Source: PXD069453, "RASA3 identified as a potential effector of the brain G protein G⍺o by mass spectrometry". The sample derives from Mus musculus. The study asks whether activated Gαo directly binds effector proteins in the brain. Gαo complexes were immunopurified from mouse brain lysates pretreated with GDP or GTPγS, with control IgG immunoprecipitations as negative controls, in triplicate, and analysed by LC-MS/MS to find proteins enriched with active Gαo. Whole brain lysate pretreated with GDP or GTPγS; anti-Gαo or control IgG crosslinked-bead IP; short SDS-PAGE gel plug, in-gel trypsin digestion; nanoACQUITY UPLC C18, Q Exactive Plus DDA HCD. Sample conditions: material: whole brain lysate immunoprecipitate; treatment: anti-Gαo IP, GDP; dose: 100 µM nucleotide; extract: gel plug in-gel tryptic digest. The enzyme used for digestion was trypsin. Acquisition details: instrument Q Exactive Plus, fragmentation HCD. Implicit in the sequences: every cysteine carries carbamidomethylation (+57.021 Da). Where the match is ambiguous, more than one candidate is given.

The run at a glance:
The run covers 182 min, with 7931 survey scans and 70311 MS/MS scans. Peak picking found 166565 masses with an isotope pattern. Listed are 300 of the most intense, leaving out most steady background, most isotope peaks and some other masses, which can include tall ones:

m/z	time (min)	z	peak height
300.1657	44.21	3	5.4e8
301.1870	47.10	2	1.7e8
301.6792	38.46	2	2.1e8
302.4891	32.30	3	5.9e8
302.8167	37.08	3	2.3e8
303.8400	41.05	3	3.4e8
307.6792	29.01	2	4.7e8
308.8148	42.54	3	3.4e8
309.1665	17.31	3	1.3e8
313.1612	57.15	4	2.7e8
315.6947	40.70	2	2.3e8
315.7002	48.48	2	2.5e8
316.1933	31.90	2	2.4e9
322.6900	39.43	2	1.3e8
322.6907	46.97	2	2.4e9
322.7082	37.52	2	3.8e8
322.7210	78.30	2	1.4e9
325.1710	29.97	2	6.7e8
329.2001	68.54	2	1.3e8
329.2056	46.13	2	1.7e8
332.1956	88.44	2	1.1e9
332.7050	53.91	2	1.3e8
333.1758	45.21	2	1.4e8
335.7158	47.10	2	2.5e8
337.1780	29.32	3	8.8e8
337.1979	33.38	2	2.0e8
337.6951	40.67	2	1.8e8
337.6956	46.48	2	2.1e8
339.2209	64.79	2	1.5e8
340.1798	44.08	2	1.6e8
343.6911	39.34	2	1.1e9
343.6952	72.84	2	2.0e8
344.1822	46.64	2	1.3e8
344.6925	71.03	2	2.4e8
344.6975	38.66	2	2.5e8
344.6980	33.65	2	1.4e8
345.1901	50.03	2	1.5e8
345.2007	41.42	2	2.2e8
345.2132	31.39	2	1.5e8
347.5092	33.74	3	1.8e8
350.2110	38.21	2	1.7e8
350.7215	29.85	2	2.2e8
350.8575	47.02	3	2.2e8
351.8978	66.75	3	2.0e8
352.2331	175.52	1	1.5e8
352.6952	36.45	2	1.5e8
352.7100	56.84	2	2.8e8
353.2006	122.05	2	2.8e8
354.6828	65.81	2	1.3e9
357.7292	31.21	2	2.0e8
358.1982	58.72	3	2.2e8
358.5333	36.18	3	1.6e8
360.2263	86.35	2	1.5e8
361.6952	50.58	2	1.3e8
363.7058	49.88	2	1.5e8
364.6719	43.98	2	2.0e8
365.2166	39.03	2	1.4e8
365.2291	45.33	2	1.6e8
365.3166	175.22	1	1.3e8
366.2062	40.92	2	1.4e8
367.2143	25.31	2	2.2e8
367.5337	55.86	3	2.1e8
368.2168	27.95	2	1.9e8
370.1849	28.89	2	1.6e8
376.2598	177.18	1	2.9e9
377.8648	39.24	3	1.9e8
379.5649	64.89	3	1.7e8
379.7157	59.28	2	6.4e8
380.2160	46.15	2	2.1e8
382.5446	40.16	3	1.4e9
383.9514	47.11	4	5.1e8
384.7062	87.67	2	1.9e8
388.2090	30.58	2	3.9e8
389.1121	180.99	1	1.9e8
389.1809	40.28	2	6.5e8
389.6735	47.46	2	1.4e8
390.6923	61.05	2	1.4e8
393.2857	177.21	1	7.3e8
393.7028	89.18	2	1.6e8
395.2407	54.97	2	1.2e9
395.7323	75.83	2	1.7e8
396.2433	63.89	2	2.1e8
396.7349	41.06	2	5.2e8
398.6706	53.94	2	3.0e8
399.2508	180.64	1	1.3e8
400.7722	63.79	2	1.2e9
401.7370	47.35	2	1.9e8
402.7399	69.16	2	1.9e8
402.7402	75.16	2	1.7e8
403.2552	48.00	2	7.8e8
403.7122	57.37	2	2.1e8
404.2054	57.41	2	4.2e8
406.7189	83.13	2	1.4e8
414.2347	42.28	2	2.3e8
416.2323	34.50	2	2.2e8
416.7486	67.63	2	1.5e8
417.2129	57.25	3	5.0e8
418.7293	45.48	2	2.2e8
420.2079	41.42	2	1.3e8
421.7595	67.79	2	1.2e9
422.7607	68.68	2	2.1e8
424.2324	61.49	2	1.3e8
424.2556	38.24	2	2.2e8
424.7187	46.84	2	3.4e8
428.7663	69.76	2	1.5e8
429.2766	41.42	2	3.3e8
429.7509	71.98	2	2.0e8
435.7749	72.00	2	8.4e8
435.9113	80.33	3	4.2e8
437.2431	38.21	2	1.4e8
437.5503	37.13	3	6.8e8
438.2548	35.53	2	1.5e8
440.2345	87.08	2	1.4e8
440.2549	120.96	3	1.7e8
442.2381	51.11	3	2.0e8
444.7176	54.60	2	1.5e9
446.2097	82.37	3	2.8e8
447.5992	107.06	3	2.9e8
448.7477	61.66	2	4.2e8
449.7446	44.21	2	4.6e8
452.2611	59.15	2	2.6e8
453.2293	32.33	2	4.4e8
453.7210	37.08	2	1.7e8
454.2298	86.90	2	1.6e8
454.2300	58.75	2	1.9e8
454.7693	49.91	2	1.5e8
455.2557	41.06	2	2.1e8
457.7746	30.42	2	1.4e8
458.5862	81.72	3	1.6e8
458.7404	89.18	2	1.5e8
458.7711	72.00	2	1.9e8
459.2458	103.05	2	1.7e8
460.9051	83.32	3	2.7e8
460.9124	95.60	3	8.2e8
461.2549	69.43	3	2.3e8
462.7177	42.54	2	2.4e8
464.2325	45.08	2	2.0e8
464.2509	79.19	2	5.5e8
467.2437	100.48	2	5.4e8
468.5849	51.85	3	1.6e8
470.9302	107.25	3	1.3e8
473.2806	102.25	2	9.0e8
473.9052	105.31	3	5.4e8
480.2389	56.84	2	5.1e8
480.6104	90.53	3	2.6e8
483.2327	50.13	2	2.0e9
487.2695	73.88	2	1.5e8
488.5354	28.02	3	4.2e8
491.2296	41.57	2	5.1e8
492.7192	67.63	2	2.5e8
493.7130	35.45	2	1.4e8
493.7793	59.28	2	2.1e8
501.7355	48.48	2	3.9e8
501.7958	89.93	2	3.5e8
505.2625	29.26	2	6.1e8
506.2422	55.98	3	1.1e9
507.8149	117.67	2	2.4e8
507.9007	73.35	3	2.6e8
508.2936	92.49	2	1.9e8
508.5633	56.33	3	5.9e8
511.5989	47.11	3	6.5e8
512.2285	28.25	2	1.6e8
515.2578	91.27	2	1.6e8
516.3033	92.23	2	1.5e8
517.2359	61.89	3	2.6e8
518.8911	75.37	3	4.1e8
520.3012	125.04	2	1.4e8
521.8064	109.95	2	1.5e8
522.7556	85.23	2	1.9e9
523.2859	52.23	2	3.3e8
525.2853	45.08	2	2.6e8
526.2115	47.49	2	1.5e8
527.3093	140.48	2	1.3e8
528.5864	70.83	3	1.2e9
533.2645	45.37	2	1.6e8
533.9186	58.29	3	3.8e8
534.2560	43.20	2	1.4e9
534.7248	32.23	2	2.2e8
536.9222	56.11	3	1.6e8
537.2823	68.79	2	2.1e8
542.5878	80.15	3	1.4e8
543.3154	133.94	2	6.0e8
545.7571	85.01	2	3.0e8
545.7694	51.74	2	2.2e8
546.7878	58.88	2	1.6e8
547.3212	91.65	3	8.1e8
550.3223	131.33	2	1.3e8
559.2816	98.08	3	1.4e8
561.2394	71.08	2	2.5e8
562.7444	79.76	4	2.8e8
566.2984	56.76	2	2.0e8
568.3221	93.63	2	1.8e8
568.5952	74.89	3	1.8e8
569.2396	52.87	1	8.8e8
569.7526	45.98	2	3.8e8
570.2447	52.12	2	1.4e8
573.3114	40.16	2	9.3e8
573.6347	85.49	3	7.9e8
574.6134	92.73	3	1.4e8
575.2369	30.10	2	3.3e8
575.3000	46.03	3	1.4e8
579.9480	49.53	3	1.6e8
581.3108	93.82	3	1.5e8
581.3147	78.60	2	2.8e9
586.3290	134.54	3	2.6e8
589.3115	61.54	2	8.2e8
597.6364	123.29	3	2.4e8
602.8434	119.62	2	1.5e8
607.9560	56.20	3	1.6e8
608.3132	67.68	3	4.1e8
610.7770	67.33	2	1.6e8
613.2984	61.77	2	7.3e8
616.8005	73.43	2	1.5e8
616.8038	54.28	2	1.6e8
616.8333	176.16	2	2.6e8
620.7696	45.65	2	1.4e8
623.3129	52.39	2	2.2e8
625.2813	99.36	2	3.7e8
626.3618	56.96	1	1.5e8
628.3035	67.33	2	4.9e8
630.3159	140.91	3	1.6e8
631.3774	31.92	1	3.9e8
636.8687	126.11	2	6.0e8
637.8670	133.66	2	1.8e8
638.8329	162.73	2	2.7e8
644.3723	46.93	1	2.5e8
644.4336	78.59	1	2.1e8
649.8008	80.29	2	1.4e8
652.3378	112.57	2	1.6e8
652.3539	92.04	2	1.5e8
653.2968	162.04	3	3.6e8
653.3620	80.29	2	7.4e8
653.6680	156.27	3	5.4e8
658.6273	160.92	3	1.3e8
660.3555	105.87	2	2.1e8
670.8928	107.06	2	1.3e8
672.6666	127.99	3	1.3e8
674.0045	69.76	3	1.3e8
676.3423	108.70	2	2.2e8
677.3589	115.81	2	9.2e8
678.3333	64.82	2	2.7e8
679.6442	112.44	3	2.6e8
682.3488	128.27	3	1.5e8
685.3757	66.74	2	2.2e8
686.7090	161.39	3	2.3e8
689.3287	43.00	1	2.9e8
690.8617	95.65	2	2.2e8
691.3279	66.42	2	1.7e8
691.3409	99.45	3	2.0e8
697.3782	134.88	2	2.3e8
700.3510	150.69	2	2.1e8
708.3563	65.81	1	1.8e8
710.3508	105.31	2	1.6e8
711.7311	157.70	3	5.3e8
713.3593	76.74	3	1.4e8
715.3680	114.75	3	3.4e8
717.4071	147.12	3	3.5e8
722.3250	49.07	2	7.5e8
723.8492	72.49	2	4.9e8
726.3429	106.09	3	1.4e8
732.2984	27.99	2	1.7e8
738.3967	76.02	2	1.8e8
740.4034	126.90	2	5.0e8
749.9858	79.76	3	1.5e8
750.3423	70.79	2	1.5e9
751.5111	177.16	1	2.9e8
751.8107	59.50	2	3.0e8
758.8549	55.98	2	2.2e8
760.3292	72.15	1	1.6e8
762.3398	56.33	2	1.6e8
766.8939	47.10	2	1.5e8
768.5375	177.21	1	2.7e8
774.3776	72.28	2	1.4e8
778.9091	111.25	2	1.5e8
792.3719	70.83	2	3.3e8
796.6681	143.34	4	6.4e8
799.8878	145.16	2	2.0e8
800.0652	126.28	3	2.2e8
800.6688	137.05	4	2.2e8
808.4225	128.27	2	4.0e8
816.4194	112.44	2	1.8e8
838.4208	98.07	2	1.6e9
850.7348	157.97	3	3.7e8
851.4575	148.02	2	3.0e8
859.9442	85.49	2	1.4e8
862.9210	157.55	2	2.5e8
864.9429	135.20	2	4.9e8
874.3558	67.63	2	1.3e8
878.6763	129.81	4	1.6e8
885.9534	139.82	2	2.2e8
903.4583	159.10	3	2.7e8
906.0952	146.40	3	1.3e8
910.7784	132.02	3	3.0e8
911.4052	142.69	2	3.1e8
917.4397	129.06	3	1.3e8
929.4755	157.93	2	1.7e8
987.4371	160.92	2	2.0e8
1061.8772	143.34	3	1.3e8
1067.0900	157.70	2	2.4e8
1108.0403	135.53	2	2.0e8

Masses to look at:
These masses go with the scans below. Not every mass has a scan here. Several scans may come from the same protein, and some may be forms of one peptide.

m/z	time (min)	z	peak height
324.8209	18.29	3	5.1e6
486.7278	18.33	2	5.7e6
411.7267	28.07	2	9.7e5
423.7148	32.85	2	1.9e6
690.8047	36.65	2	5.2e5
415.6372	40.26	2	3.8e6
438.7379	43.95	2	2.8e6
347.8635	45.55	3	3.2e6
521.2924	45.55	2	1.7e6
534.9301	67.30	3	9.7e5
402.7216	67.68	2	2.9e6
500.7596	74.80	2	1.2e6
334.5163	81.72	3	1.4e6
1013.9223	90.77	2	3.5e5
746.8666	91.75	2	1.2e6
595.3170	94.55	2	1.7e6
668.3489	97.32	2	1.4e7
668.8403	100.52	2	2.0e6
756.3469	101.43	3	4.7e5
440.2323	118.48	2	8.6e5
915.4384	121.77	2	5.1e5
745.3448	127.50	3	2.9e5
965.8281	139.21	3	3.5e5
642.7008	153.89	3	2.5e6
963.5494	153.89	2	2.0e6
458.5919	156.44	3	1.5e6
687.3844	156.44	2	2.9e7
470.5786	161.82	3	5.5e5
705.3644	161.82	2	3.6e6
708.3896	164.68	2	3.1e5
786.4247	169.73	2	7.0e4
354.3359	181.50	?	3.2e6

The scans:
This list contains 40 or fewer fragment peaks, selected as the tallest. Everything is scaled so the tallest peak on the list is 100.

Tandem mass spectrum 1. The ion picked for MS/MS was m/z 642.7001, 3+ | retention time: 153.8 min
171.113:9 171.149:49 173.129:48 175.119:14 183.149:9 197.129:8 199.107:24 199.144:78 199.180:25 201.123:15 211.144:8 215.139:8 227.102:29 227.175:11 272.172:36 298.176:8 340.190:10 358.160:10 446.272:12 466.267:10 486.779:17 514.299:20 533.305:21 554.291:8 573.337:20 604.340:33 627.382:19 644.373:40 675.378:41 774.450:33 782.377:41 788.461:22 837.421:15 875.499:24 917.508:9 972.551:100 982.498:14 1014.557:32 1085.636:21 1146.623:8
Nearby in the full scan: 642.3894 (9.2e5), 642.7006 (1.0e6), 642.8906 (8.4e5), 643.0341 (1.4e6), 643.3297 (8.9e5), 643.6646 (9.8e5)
Ranking:
#1 LTTPATLTLPEIAASGLTR (very strong, 99%)
From: Protein rogdi homolog (Rogdi, Q3TDK6)
Fragment assignments: y1 = 175.119 | b2-H2O = 197.129 | b2 = 215.139 | b3-H2O = 298.176 | y4 = 446.272 | b5-H2O = 466.267 | y5 = 533.305 | y6 = 604.340 | y7 = 675.378 | y8 = 788.461 | y9 = 917.508 | y10 = 1014.557

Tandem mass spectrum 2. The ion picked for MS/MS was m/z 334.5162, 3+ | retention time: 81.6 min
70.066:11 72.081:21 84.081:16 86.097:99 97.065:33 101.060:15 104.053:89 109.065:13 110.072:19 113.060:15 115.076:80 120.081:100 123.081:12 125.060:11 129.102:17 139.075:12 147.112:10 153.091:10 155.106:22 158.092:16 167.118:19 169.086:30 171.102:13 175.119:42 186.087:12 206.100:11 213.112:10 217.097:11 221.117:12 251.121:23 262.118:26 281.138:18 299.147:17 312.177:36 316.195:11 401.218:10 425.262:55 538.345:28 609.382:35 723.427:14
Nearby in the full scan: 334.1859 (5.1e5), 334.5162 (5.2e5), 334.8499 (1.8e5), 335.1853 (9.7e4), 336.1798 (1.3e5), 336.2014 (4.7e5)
Ranking:
#1 MFNALIHR (very strong, 99%)
From: Microtubule-actin cross-linking factor 1, isoforms 1/2/3/4 (Macf1, Q9QXZ0)
Fragment assignments: L/I immonium = 86.097 | M immonium = 104.053 | H immonium = 110.072 | F immonium = 120.081 | y1-NH3 = 158.092 | y1 = 175.119 | NA internal = 186.087 | a2 = 251.121 | FN internal = 262.118 | y2 = 312.177 | y3 = 425.262 | y4 = 538.345 | y5 = 609.382 | y6 = 723.427

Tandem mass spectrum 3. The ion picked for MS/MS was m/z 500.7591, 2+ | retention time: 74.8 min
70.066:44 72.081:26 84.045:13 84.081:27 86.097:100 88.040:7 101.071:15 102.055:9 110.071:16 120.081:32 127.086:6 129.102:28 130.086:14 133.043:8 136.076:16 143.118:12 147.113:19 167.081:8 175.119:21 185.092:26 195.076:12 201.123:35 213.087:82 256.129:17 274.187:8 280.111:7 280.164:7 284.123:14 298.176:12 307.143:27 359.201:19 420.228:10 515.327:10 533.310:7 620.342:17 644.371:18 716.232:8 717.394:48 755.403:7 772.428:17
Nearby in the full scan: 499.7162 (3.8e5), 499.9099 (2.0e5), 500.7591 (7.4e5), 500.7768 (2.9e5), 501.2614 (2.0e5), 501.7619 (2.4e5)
Ranking:
#1 [Delta:H(2)C(2)]-EGAPSLLCK (strong, 85%)
From: Neurochondrin (Ncdn, Q9Z0E0)
Fragment assignments: P immonium = 70.066 | E-H2O immonium = 84.045 | K-NH3 immonium = 84.081 | L/I immonium = 86.097 | E immonium = 102.055 | y1-H2O = 129.102 | y1-NH3 = 130.086 | C(cam) immonium = 133.043 | y1 = 147.113 | a2 = 185.092 | b2-H2O = 195.076 | SL internal = 201.123 | b2 = 213.087 | a3 = 256.129 | PSL-H2O internal = 280.164 | b3 = 284.123 | PSL internal = 298.176 | y2 = 307.143 | y6++ = 359.201 | y3 = 420.228 | y4 = 533.310 | y5 = 620.342 | y6 = 717.394

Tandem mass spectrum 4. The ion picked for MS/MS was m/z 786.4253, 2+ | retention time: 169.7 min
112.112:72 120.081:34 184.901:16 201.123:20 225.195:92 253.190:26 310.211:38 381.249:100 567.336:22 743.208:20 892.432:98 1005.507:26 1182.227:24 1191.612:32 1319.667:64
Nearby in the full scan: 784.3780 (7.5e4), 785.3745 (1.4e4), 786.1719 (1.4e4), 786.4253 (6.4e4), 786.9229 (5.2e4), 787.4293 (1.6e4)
Ranking:
#1 [Delta:H(2)C(2)]-ILGAWLAEETSSLR (weak, 40%)
From: Neurochondrin (Ncdn, Q9Z0E0), if the peptide is right
Fragment assignments: a1 = 112.112 | SL internal = 201.123 | a2 = 225.195 | b2 = 253.190 | b3 = 310.211 | b4 = 381.249 | b5 = 567.336 | y8 = 892.432 | y9 = 1005.507 | y10 = 1191.612 | y12 = 1319.667

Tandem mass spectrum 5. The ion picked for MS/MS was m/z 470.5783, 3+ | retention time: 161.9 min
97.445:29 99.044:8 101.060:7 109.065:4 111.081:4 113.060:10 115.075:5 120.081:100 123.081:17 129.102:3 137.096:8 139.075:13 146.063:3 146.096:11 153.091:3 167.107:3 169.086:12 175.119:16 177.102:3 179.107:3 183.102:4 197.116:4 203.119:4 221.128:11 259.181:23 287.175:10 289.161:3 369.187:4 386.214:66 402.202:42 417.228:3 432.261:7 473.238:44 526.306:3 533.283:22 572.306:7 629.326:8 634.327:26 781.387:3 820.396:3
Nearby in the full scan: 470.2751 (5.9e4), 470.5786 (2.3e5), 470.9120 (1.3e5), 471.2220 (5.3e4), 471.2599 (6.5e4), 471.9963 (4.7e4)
Ranking:
#1 [Delta:H(2)C(2)]-IFDAVGFTFPNR (strong, 90%)
From: Neurochondrin (Ncdn, Q9Z0E0)
Fragment assignments: F immonium = 120.081 | y1 = 175.119 | a2 = 259.181 | b2 = 287.175 | y2 = 289.161 | y3-NH3 = 369.187 | y3 = 386.214 | b3 = 402.202 | b4 = 473.238 | y4 = 533.283 | b5 = 572.306 | b6 = 629.326 | y5 = 634.327 | y6 = 781.387 | y7-H2O = 820.396

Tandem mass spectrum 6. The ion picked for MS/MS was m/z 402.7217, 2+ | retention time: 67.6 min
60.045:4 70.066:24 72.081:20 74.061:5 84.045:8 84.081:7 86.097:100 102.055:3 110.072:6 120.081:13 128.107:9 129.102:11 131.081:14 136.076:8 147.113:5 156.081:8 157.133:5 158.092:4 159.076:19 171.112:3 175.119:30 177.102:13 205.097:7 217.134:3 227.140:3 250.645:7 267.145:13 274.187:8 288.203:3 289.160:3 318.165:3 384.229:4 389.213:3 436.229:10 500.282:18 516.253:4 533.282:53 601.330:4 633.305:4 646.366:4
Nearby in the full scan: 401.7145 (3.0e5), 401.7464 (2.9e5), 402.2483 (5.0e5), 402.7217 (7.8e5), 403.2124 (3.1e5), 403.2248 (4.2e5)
Ranking:
#1 SALPFNR (very strong, 99%)
From: LIM domain only 7 (Lmo7, A0AAQ4VMW3)
Fragment assignments: a1 = 60.045 | P immonium = 70.066 | L/I immonium = 86.097 | F immonium = 120.081 | a2 = 131.081 | y1-NH3 = 158.092 | b2 = 159.076 | y1 = 175.119 | y4++ = 267.145 | y2 = 289.160 | y3 = 436.229 | y4-NH3 = 516.253 | y4 = 533.282 | y5 = 646.366

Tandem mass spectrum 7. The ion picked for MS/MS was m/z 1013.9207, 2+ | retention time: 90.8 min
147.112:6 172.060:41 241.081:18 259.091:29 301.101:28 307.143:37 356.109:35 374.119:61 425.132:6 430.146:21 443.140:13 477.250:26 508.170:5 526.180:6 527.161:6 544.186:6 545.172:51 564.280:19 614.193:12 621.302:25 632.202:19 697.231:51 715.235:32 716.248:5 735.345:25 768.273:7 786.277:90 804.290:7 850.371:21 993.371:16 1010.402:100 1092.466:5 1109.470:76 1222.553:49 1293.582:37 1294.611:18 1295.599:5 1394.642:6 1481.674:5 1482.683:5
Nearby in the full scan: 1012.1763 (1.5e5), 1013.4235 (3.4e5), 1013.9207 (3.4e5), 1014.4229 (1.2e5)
Ranking: no reliable match

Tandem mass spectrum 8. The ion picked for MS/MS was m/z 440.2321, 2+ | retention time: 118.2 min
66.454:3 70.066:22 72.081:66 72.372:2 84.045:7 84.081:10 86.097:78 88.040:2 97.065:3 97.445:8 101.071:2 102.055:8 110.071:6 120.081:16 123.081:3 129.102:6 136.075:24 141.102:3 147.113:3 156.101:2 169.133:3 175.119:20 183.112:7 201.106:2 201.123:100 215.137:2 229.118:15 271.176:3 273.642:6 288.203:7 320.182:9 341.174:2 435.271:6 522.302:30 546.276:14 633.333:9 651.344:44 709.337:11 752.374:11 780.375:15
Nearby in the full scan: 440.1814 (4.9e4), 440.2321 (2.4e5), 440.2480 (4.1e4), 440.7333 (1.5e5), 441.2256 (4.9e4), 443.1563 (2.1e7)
Ranking:
#1 DLESFLR (very strong, 99%)
From: Microtubule-actin cross-linking factor 1, isoforms 1/2/3/4 (Macf1, Q9QXZ0)
Fragment assignments: E-H2O immonium = 84.045 | L/I immonium = 86.097 | a1 = 88.040 | E immonium = 102.055 | F immonium = 120.081 | y1 = 175.119 | a2 = 201.123 | b2 = 229.118 | y2-NH3 = 271.176 | y2 = 288.203 | y3 = 435.271 | y4 = 522.302 | y5-H2O = 633.333 | y5 = 651.344

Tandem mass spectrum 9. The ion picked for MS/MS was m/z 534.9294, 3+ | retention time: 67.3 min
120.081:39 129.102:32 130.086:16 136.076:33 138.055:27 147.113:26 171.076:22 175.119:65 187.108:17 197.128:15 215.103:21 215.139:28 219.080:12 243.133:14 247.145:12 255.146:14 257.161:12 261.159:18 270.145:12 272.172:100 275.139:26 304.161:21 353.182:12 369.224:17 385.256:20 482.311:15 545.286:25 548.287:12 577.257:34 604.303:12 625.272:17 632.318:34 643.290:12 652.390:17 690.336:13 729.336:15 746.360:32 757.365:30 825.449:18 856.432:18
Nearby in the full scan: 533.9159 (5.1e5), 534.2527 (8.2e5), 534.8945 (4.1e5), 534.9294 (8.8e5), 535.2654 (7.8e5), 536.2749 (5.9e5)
Ranking:
#1 LMHSSSLTNSCIPR (very strong, 99%)
From: 3',5'-cyclic-AMP phosphodiesterase 4D (Pde4d, Q01063)
Fragment assignments: y1 = 175.119 | y2-NH3 = 255.146 | y2 = 272.172 | y3 = 385.256 | y4 = 545.286 | b6-H2O = 625.272 | y5 = 632.318 | b6 = 643.290 | y6-NH3 = 729.336 | y6 = 746.360

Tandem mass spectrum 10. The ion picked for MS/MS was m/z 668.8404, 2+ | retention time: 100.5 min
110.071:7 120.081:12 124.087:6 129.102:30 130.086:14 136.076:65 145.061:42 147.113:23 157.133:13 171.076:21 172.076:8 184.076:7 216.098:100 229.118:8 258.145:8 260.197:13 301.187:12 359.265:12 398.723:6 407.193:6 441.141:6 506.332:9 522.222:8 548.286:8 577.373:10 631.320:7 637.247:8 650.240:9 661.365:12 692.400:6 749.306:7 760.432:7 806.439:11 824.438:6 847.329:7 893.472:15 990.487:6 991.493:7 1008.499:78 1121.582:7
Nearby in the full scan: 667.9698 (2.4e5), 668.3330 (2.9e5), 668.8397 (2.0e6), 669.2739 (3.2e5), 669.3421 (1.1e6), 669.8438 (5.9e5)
Ranking:
#1 SGALN[Deamidated]SNDAFVLK (very strong, 99%)
From: Gelsolin (Gsn, P13020)
Fragment assignments: F immonium = 120.081 | y1-H2O = 129.102 | y1-NH3 = 130.086 | b2 = 145.061 | y1 = 147.113 | b3 = 216.098 | LN[Deamidated] internal = 229.118 | y2 = 260.197 | y3 = 359.265 | y4 = 506.332 | y5 = 577.373 | y6 = 692.400 | y7 = 806.439 | y8 = 893.472 | y9-H2O = 990.487 | y9-H2O isotope = 991.493 | y9 = 1008.499 | y10 = 1121.582

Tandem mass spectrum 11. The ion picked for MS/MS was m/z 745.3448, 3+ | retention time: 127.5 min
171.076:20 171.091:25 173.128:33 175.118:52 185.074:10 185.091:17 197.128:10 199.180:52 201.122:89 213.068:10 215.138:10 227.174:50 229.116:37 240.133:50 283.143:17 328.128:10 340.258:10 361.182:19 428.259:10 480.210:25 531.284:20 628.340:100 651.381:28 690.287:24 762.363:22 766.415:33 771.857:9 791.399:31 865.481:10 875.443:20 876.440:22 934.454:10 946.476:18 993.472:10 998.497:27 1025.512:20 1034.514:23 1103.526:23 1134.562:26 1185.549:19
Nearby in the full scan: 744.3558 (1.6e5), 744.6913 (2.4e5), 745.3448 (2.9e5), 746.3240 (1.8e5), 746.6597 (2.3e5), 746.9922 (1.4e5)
Ranking:
#1 SIGSSGTTPPYCCVDLYSLR via the M+1 peak (strong, 90%)
From: BCAS3 microtubule associated cell migration factor (Bcas3, Q8CCN5)
Fragment assignments: a2 = 173.128 | y1 = 175.118 | b2 = 201.122 | b3-H2O = 240.133 | y5 = 651.381 | y6 = 766.415 | y12++ = 771.857 | y7 = 865.481 | y8 = 1025.512 | y9 = 1185.549

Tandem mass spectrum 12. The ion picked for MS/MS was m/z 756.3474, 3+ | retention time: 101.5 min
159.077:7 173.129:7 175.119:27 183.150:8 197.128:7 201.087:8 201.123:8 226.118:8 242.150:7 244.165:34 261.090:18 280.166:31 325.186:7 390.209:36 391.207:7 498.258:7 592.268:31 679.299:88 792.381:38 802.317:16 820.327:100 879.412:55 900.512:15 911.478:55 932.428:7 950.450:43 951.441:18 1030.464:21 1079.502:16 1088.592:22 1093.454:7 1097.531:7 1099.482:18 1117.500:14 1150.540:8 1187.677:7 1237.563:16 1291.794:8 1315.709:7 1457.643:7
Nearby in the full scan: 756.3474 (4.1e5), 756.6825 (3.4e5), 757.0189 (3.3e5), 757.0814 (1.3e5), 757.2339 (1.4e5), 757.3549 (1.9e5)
Ranking:
#1 HSFMSTEPLSAEASLSSDSQR (very strong, 99%)
From: RUN domain-containing protein 3A (Rundc3a, O08576)
Fragment assignments: SA internal = 159.077 | LS-CO internal = 173.129 | y1 = 175.119 | AE internal = 201.087 | LS internal = 201.123 | y3 = 390.209 | PLSAE internal = 498.258 | y5 = 592.268 | y6 = 679.299 | y7 = 792.381 | b7-H2O = 802.317 | b7 = 820.327 | y8 = 879.412 | y9 = 950.450 | b9 = 1030.464 | y10 = 1079.502 | b10-H2O = 1099.482 | b10 = 1117.500 | y11 = 1150.540 | y12 = 1237.563 | b14-H2O = 1457.643

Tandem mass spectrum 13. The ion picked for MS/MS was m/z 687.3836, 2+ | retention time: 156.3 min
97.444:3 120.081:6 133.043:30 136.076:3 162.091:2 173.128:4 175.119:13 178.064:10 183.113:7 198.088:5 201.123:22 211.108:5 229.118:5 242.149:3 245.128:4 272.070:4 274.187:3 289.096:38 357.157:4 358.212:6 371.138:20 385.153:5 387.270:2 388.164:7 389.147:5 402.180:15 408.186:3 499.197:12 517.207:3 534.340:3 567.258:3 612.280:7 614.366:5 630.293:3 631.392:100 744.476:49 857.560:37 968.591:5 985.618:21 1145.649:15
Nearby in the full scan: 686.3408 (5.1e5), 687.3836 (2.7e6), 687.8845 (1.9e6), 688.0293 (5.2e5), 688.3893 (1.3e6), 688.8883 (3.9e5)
Ranking:
#1 EVCQLLPFLVR (very strong, 99%)
From: Neurochondrin (Ncdn, Q9Z0E0)
Fragment assignments: F immonium = 120.081 | C(cam) immonium = 133.043 | y1 = 175.119 | a2 = 201.123 | b2-H2O = 211.108 | b2 = 229.118 | QL internal = 242.149 | PF internal = 245.128 | y2 = 274.187 | CQ internal = 289.096 | LPF internal = 358.212 | b3-H2O = 371.138 | y3 = 387.270 | VCQ internal = 388.164 | b3 = 389.147 | CQL internal = 402.180 | b4-H2O = 499.197 | b4 = 517.207 | y4 = 534.340 | b5-H2O = 612.280 | y5-NH3 = 614.366 | b5 = 630.293 | y5 = 631.392 | y6 = 744.476 | y7 = 857.560 | y8-NH3 = 968.591 | y8 = 985.618 | y9 = 1145.649

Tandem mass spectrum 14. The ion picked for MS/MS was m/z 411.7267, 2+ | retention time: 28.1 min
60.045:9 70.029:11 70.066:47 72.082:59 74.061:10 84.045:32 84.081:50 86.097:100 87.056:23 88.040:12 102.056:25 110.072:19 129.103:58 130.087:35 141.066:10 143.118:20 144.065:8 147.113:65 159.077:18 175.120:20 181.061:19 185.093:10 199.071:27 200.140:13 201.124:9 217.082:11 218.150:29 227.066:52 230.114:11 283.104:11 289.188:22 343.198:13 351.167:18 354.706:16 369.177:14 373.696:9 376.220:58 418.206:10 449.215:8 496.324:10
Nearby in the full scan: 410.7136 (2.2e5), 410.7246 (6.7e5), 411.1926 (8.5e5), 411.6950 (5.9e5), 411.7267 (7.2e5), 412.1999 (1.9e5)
Ranking:
#1 NPDHVLK (strong, 90%)
From: Microtubule-actin cross-linking factor 1, isoforms 1/2/3/4 (Macf1, Q9QXZ0)
Fragment assignments: P immonium = 70.066 | V immonium = 72.082 | K-NH3 immonium = 84.081 | L/I immonium = 86.097 | a1 = 87.056 | D immonium = 88.040 | H immonium = 110.072 | y1-H2O = 129.103 | y1-NH3 = 130.087 | y1 = 147.113 | y6++ = 354.706 | PDHV internal = 449.215 | y4 = 496.324

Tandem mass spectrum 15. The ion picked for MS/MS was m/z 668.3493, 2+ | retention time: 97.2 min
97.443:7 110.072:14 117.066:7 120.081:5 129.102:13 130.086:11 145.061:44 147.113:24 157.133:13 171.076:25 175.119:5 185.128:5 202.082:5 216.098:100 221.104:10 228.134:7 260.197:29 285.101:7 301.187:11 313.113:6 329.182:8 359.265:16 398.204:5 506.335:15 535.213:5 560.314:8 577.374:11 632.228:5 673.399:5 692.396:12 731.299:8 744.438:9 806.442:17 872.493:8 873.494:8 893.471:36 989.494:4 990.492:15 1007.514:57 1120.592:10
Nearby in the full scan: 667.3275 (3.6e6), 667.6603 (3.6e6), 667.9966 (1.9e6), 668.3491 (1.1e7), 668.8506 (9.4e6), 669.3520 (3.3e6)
Compared with scan 10, this peptide measures about 0.98 Da lighter. Shared peaks include that scan's y1, y2, y3, y4, y5, y6, y7 and y8. Shifted by that mass: scan 10's y9 to 1007.514, y10 to 1120.592.
Ranking:
#1 SGALNSNDAFVLK (very strong, 99%)
From: Gelsolin (Gsn, P13020)
Fragment assignments: a2 = 117.066 | F immonium = 120.081 | y1-H2O = 129.102 | y1-NH3 = 130.086 | b2 = 145.061 | y1 = 147.113 | AL-CO internal = 157.133 | AL internal = 185.128 | NS internal = 202.082 | b3 = 216.098 | LN internal = 228.134 | y2 = 260.197 | a4 = 301.187 | b4 = 329.182 | y3 = 359.265 | y4 = 506.335 | y5 = 577.374 | y6 = 692.396 | y7 = 806.442 | y8 = 893.471 | y9-NH3 = 990.492 | y9 = 1007.514 | y10 = 1120.592

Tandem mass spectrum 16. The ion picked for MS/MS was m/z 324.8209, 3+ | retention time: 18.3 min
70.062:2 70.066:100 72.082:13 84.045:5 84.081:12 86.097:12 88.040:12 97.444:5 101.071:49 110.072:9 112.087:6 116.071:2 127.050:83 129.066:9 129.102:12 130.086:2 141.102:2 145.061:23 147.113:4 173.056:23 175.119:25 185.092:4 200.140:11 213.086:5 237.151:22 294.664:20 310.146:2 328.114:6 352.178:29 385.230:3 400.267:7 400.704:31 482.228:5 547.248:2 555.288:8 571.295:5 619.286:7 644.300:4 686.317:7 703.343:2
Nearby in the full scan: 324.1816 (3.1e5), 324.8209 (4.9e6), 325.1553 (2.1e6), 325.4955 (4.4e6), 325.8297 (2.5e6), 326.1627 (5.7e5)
Ranking:
#1 GDPDDAARR (very strong, 99%)
From: Neurochondrin (Ncdn, Q9Z0E0)
Fragment assignments: P immonium = 70.066 | D immonium = 88.040 | R-NH3 immonium = 112.087 | a2 = 145.061 | b2 = 173.056 | y1 = 175.119 | DP-CO internal = 185.092 | DP internal = 213.086 | y4++ = 237.151 | y5++ = 294.664 | DPD internal = 328.114 | y6++ = 352.178 | y3-NH3 = 385.230 | y7++ = 400.704 | y5-NH3 = 571.295 | y6-NH3 = 686.317 | y6 = 703.343

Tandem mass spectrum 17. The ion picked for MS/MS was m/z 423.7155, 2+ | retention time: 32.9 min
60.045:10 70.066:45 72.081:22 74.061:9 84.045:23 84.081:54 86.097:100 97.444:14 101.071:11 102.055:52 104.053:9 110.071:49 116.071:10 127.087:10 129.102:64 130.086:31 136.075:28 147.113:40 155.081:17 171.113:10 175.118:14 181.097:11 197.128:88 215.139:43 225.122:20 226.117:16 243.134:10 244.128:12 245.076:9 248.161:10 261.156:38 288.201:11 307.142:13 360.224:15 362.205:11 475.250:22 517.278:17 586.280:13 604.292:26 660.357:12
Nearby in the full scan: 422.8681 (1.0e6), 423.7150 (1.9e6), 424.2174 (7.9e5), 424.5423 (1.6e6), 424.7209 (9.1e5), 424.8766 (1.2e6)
Ranking:
#1 ELEDVNK (very strong, 99%)
From: 3',5'-cyclic-AMP phosphodiesterase 4D (Pde4d, Q01063)
Fragment assignments: V immonium = 72.081 | E-H2O immonium = 84.045 | K-NH3 immonium = 84.081 | L/I immonium = 86.097 | a1 = 102.055 | y1-H2O = 129.102 | y1-NH3 = 130.086 | y1 = 147.113 | a2 = 215.139 | b2-H2O = 225.122 | b2 = 243.134 | y2-NH3 = 244.128 | ED internal = 245.076 | y2 = 261.156 | y3 = 360.224 | y4 = 475.250 | y5 = 604.292

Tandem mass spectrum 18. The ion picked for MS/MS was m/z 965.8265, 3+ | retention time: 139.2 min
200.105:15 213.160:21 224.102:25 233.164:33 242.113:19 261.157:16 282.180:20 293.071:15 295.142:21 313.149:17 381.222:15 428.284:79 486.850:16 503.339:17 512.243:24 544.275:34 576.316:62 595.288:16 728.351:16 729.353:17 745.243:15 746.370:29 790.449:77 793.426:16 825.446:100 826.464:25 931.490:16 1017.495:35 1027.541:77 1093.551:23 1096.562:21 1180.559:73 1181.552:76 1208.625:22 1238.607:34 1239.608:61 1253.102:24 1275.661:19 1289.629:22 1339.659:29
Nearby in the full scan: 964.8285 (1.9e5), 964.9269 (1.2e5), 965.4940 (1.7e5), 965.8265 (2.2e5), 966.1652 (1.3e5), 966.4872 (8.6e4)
Ranking: unassigned

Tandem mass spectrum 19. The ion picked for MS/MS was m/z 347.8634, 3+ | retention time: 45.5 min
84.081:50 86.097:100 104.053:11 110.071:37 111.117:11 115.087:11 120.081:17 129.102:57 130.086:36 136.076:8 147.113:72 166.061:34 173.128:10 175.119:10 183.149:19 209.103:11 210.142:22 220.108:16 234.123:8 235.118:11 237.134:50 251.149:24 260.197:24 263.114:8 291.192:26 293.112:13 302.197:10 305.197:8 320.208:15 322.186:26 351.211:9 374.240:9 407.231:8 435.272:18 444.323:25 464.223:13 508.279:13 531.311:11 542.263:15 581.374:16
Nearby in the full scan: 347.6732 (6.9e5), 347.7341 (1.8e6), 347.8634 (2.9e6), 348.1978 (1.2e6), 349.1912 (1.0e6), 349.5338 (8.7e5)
Ranking:
#1 VHPISTM[Oxidation]IK (very strong, 99%)
From: L-lactate dehydrogenase A chain (Ldha, P06151)
Fragment assignments: K-NH3 immonium = 84.081 | L/I immonium = 86.097 | M immonium = 104.053 | H immonium = 110.071 | y1-H2O = 129.102 | y1-NH3 = 130.086 | y1 = 147.113 | b2 = 237.134 | y2 = 260.197 | y3 = 407.231 | y4 = 508.279 | y5-CH4SO = 531.311

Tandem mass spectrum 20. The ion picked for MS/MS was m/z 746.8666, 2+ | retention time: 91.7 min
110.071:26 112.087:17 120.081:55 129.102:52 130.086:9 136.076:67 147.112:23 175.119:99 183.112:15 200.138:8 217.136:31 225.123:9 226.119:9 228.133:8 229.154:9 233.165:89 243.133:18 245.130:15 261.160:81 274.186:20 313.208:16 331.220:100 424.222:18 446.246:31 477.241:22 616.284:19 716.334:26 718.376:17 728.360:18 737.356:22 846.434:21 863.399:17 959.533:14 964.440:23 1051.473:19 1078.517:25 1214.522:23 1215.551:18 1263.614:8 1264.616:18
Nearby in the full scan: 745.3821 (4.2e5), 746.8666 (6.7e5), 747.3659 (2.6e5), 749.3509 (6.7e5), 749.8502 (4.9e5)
Ranking:
#1 MIECIQQLSQSR (strong, 95%)
From: Deoxynucleoside triphosphate triphosphohydrolase SAMHD1 (Samhd1, Q60710)
Fragment assignments: R-NH3 immonium = 112.087 | y1 = 175.119 | a2 = 217.136 | b2 = 245.130 | y4 = 477.241 | y10-NH3++ = 616.284 | y6 = 718.376 | y7 = 846.434 | y8 = 959.533

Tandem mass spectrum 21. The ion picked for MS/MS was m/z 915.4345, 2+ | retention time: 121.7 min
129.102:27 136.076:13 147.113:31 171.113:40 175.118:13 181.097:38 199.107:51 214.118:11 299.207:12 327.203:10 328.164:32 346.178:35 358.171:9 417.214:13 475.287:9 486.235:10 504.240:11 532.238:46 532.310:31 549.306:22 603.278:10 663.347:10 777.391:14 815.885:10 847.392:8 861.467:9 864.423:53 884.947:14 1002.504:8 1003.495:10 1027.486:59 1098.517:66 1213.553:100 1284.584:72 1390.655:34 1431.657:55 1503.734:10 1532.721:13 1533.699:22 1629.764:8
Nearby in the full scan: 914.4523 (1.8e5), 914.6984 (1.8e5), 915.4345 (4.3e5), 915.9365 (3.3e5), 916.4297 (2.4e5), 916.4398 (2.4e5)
Ranking:
#1 ISPTFADAYSNMGNTLK (strong, 90%)
From: UDP-N-acetylglucosamine--peptide N-acetylglucosaminyltransferase 110 kDa subunit (Ogt, Q8CGY8)
Fragment assignments: y1-H2O = 129.102 | Y immonium = 136.076 | y1 = 147.113 | PT-CO internal = 171.113 | PT-H2O internal = 181.097 | PT internal = 199.107 | PTF-H2O internal = 328.164 | PTF internal = 346.178 | PTFA internal = 417.214 | y4 = 475.287 | PTFAD internal = 532.238 | y5 = 532.310 | PTFADA internal = 603.278 | y6 = 663.347 | y7 = 777.391 | y8-NH3 = 847.392 | y8 = 864.423 | y9 = 1027.486 | y10 = 1098.517 | y11 = 1213.553 | y12 = 1284.584 | y13 = 1431.657 | y15 = 1629.764

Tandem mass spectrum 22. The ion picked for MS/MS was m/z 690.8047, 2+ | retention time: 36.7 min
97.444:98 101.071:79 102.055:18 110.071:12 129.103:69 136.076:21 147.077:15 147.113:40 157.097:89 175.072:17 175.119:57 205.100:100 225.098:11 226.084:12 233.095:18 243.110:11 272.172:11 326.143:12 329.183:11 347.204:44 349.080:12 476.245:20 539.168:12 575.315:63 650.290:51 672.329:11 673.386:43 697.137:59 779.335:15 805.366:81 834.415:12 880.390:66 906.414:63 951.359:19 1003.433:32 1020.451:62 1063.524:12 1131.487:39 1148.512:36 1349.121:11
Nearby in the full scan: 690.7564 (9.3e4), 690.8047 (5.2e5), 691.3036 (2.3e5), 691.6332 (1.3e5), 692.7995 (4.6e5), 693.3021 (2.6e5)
Ranking:
#1 TMQNTN[Deamidated]DVETAR (strong, 95%)
From: Catenin beta-1 (Ctnnb1, Q02248)
Fragment assignments: Q immonium = 101.071 | E immonium = 102.055 | y1 = 175.119 | a2 = 205.100 | b2 = 233.095 | QN internal = 243.110 | y3 = 347.204 | y4 = 476.245 | y5 = 575.315 | y6-H2O = 672.329 | y7 = 805.366 | y8 = 906.414 | y9-NH3 = 1003.433 | y9 = 1020.451 | y10-NH3 = 1131.487 | y10 = 1148.512

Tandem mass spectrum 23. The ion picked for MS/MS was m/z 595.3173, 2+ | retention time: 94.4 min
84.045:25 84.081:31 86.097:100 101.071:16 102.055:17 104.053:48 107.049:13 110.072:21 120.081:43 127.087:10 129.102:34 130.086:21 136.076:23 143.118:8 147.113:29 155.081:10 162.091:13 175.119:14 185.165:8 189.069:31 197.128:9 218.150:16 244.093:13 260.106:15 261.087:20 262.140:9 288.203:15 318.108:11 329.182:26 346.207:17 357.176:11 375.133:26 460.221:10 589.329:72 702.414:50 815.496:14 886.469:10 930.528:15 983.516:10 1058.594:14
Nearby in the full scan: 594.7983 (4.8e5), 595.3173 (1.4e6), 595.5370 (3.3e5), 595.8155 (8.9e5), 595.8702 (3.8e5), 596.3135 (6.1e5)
Ranking:
#1 MGADLLGSVQAK (very strong, 99%)
From: CLIP-associating protein 2 (Clasp2, Q8BRT1) (or a close relative)
Fragment assignments: Q-NH3 immonium = 84.045 | K-NH3 immonium = 84.081 | L/I immonium = 86.097 | Q immonium = 101.071 | M immonium = 104.053 | y1-H2O = 129.102 | y1-NH3 = 130.086 | y1 = 147.113 | b2 = 189.069 | y2 = 218.150 | GAD internal = 244.093 | b3 = 260.106 | y3-NH3 = 329.182 | y3 = 346.207 | GADL internal = 357.176 | b4 = 375.133 | y6 = 589.329 | y7 = 702.414 | y8 = 815.496 | y9 = 930.528

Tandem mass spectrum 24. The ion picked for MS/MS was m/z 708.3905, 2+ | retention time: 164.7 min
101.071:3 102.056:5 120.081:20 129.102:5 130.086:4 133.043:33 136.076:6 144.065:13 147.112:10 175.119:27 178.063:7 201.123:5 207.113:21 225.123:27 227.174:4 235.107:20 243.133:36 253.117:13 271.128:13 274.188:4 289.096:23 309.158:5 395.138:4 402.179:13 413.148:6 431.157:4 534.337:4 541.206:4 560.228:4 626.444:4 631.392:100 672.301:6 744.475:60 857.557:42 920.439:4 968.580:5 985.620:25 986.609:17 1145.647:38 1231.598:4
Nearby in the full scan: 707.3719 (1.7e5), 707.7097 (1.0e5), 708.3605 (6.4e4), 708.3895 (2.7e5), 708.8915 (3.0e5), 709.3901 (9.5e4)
Against scan 13, this peptide measures about 42.01 Da heavier. Shared peaks include scan 13's y1, y2, y4, y5, y6, y7, y8 and y9. Moved by the same mass: scan 13's b2 to 271.128, b3 to 431.157, b5 to 672.301.
Ranking:
#1 [Acetyl]-EVCQLLPFLVR (weak, 60%)
From: Neurochondrin (Ncdn, Q9Z0E0), if the peptide is right
Fragment assignments: Q immonium = 101.071 | E immonium = 102.056 | F immonium = 120.081 | C(cam) immonium = 133.043 | a1 = 144.065 | y1 = 175.119 | LL internal = 227.174 | a2 = 243.133 | b2-H2O = 253.117 | b2 = 271.128 | y2 = 274.188 | CQ internal = 289.096 | CQL internal = 402.179 | b3-H2O = 413.148 | b3 = 431.157 | y4 = 534.337 | b4-H2O = 541.206 | y5 = 631.392 | b5 = 672.301 | y6 = 744.475 | y7 = 857.557 | y8 = 985.620 | y9 = 1145.647

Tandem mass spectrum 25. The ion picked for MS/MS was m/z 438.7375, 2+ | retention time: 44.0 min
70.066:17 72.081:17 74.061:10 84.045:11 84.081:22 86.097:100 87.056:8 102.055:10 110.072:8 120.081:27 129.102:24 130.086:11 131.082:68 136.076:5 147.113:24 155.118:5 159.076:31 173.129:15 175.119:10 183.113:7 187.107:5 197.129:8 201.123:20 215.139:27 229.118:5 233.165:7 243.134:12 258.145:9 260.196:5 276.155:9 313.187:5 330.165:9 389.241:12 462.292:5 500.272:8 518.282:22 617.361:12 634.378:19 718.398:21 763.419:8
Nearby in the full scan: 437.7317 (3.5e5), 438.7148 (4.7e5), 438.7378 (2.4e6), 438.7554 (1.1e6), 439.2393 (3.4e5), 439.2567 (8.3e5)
Ranking:
#1 SATVELEK (very strong, 99%)
From: Microtubule-actin cross-linking factor 1, isoforms 1/2/3/4 (Macf1, Q9QXZ0)
Fragment assignments: V immonium = 72.081 | T immonium = 74.061 | E-H2O immonium = 84.045 | K-NH3 immonium = 84.081 | L/I immonium = 86.097 | E immonium = 102.055 | y1-H2O = 129.102 | y1-NH3 = 130.086 | a2 = 131.082 | y1 = 147.113 | b2 = 159.076 | TV-CO internal = 173.129 | TV-H2O internal = 183.113 | TV internal = 201.123 | EL-CO internal = 215.139 | VE internal = 229.118 | EL internal = 243.134 | y2-H2O = 258.145 | y2 = 276.155 | TVE internal = 330.165 | y3 = 389.241 | y4-H2O = 500.272 | y4 = 518.282 | y6 = 718.398

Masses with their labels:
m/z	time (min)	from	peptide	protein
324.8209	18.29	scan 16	GDPDDAARR	Ncdn
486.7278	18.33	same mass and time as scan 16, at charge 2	GDPDDAARR	Ncdn
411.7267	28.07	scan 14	NPDHVLK	Macf1
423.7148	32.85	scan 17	ELEDVNK	Pde4d
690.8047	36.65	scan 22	TMQNTN[Deamidated]DVETAR	Ctnnb1
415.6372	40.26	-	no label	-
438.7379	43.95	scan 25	SATVELEK	Macf1
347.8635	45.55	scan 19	VHPISTM[Oxidation]IK	Ldha
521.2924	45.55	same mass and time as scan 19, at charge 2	VHPISTM[Oxidation]IK	Ldha
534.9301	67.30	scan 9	LMHSSSLTNSCIPR	Pde4d
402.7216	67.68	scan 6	SALPFNR	Lmo7
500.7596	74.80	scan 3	[Delta:H(2)C(2)]-EGAPSLLCK	Ncdn
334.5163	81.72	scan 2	MFNALIHR	Macf1
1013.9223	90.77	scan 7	no label	-
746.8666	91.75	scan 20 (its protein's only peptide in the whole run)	MIECIQQLSQSR	Samhd1 (rests on one peptide)
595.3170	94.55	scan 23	MGADLLGSVQAK	Clasp2 (or a close relative)
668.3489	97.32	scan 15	SGALNSNDAFVLK	Gsn
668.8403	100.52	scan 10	SGALN[Deamidated]SNDAFVLK	Gsn
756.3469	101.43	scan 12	HSFMSTEPLSAEASLSSDSQR	Rundc3a
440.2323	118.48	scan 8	DLESFLR	Macf1
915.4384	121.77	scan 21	ISPTFADAYSNMGNTLK	Ogt
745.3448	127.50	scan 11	SIGSSGTTPPYCCVDLYSLR via the M+1 peak	Bcas3
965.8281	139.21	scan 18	no label	-
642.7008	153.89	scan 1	LTTPATLTLPEIAASGLTR	Rogdi
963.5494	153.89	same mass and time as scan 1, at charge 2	LTTPATLTLPEIAASGLTR	Rogdi
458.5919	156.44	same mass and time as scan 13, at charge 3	EVCQLLPFLVR	Ncdn
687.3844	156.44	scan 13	EVCQLLPFLVR	Ncdn
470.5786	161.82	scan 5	[Delta:H(2)C(2)]-IFDAVGFTFPNR	Ncdn
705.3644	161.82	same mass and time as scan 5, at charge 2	[Delta:H(2)C(2)]-IFDAVGFTFPNR	Ncdn
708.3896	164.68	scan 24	[Acetyl]-EVCQLLPFLVR (uncertain)	Ncdn, if the peptide is right
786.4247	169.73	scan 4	[Delta:H(2)C(2)]-ILGAWLAEETSSLR (only a guess)	Ncdn, if the peptide is right
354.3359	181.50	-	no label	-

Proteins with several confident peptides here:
- Scans 2, 8, 14 and 25: 4 peptides of Microtubule-actin cross-linking factor 1, isoforms 1/2/3/4 (Macf1, Q9QXZ0). These scans cover residues 228-235, 797-803, 862-868 and 5892-5899 of its 7354 residues.
- Scans 3, 5, 13 and 16: 4 peptides of Neurochondrin (Ncdn, Q9Z0E0). These scans cover residues 76-87, 141-149, 413-423 and 484-492 of its 729 residues. Scans 4 and 24 may belong here too.
- Scans 9 and 17: 2 peptides of 3',5'-cyclic-AMP phosphodiesterase 4D (Pde4d, Q01063). These scans cover residues 309-322 and 336-342 of its 747 residues.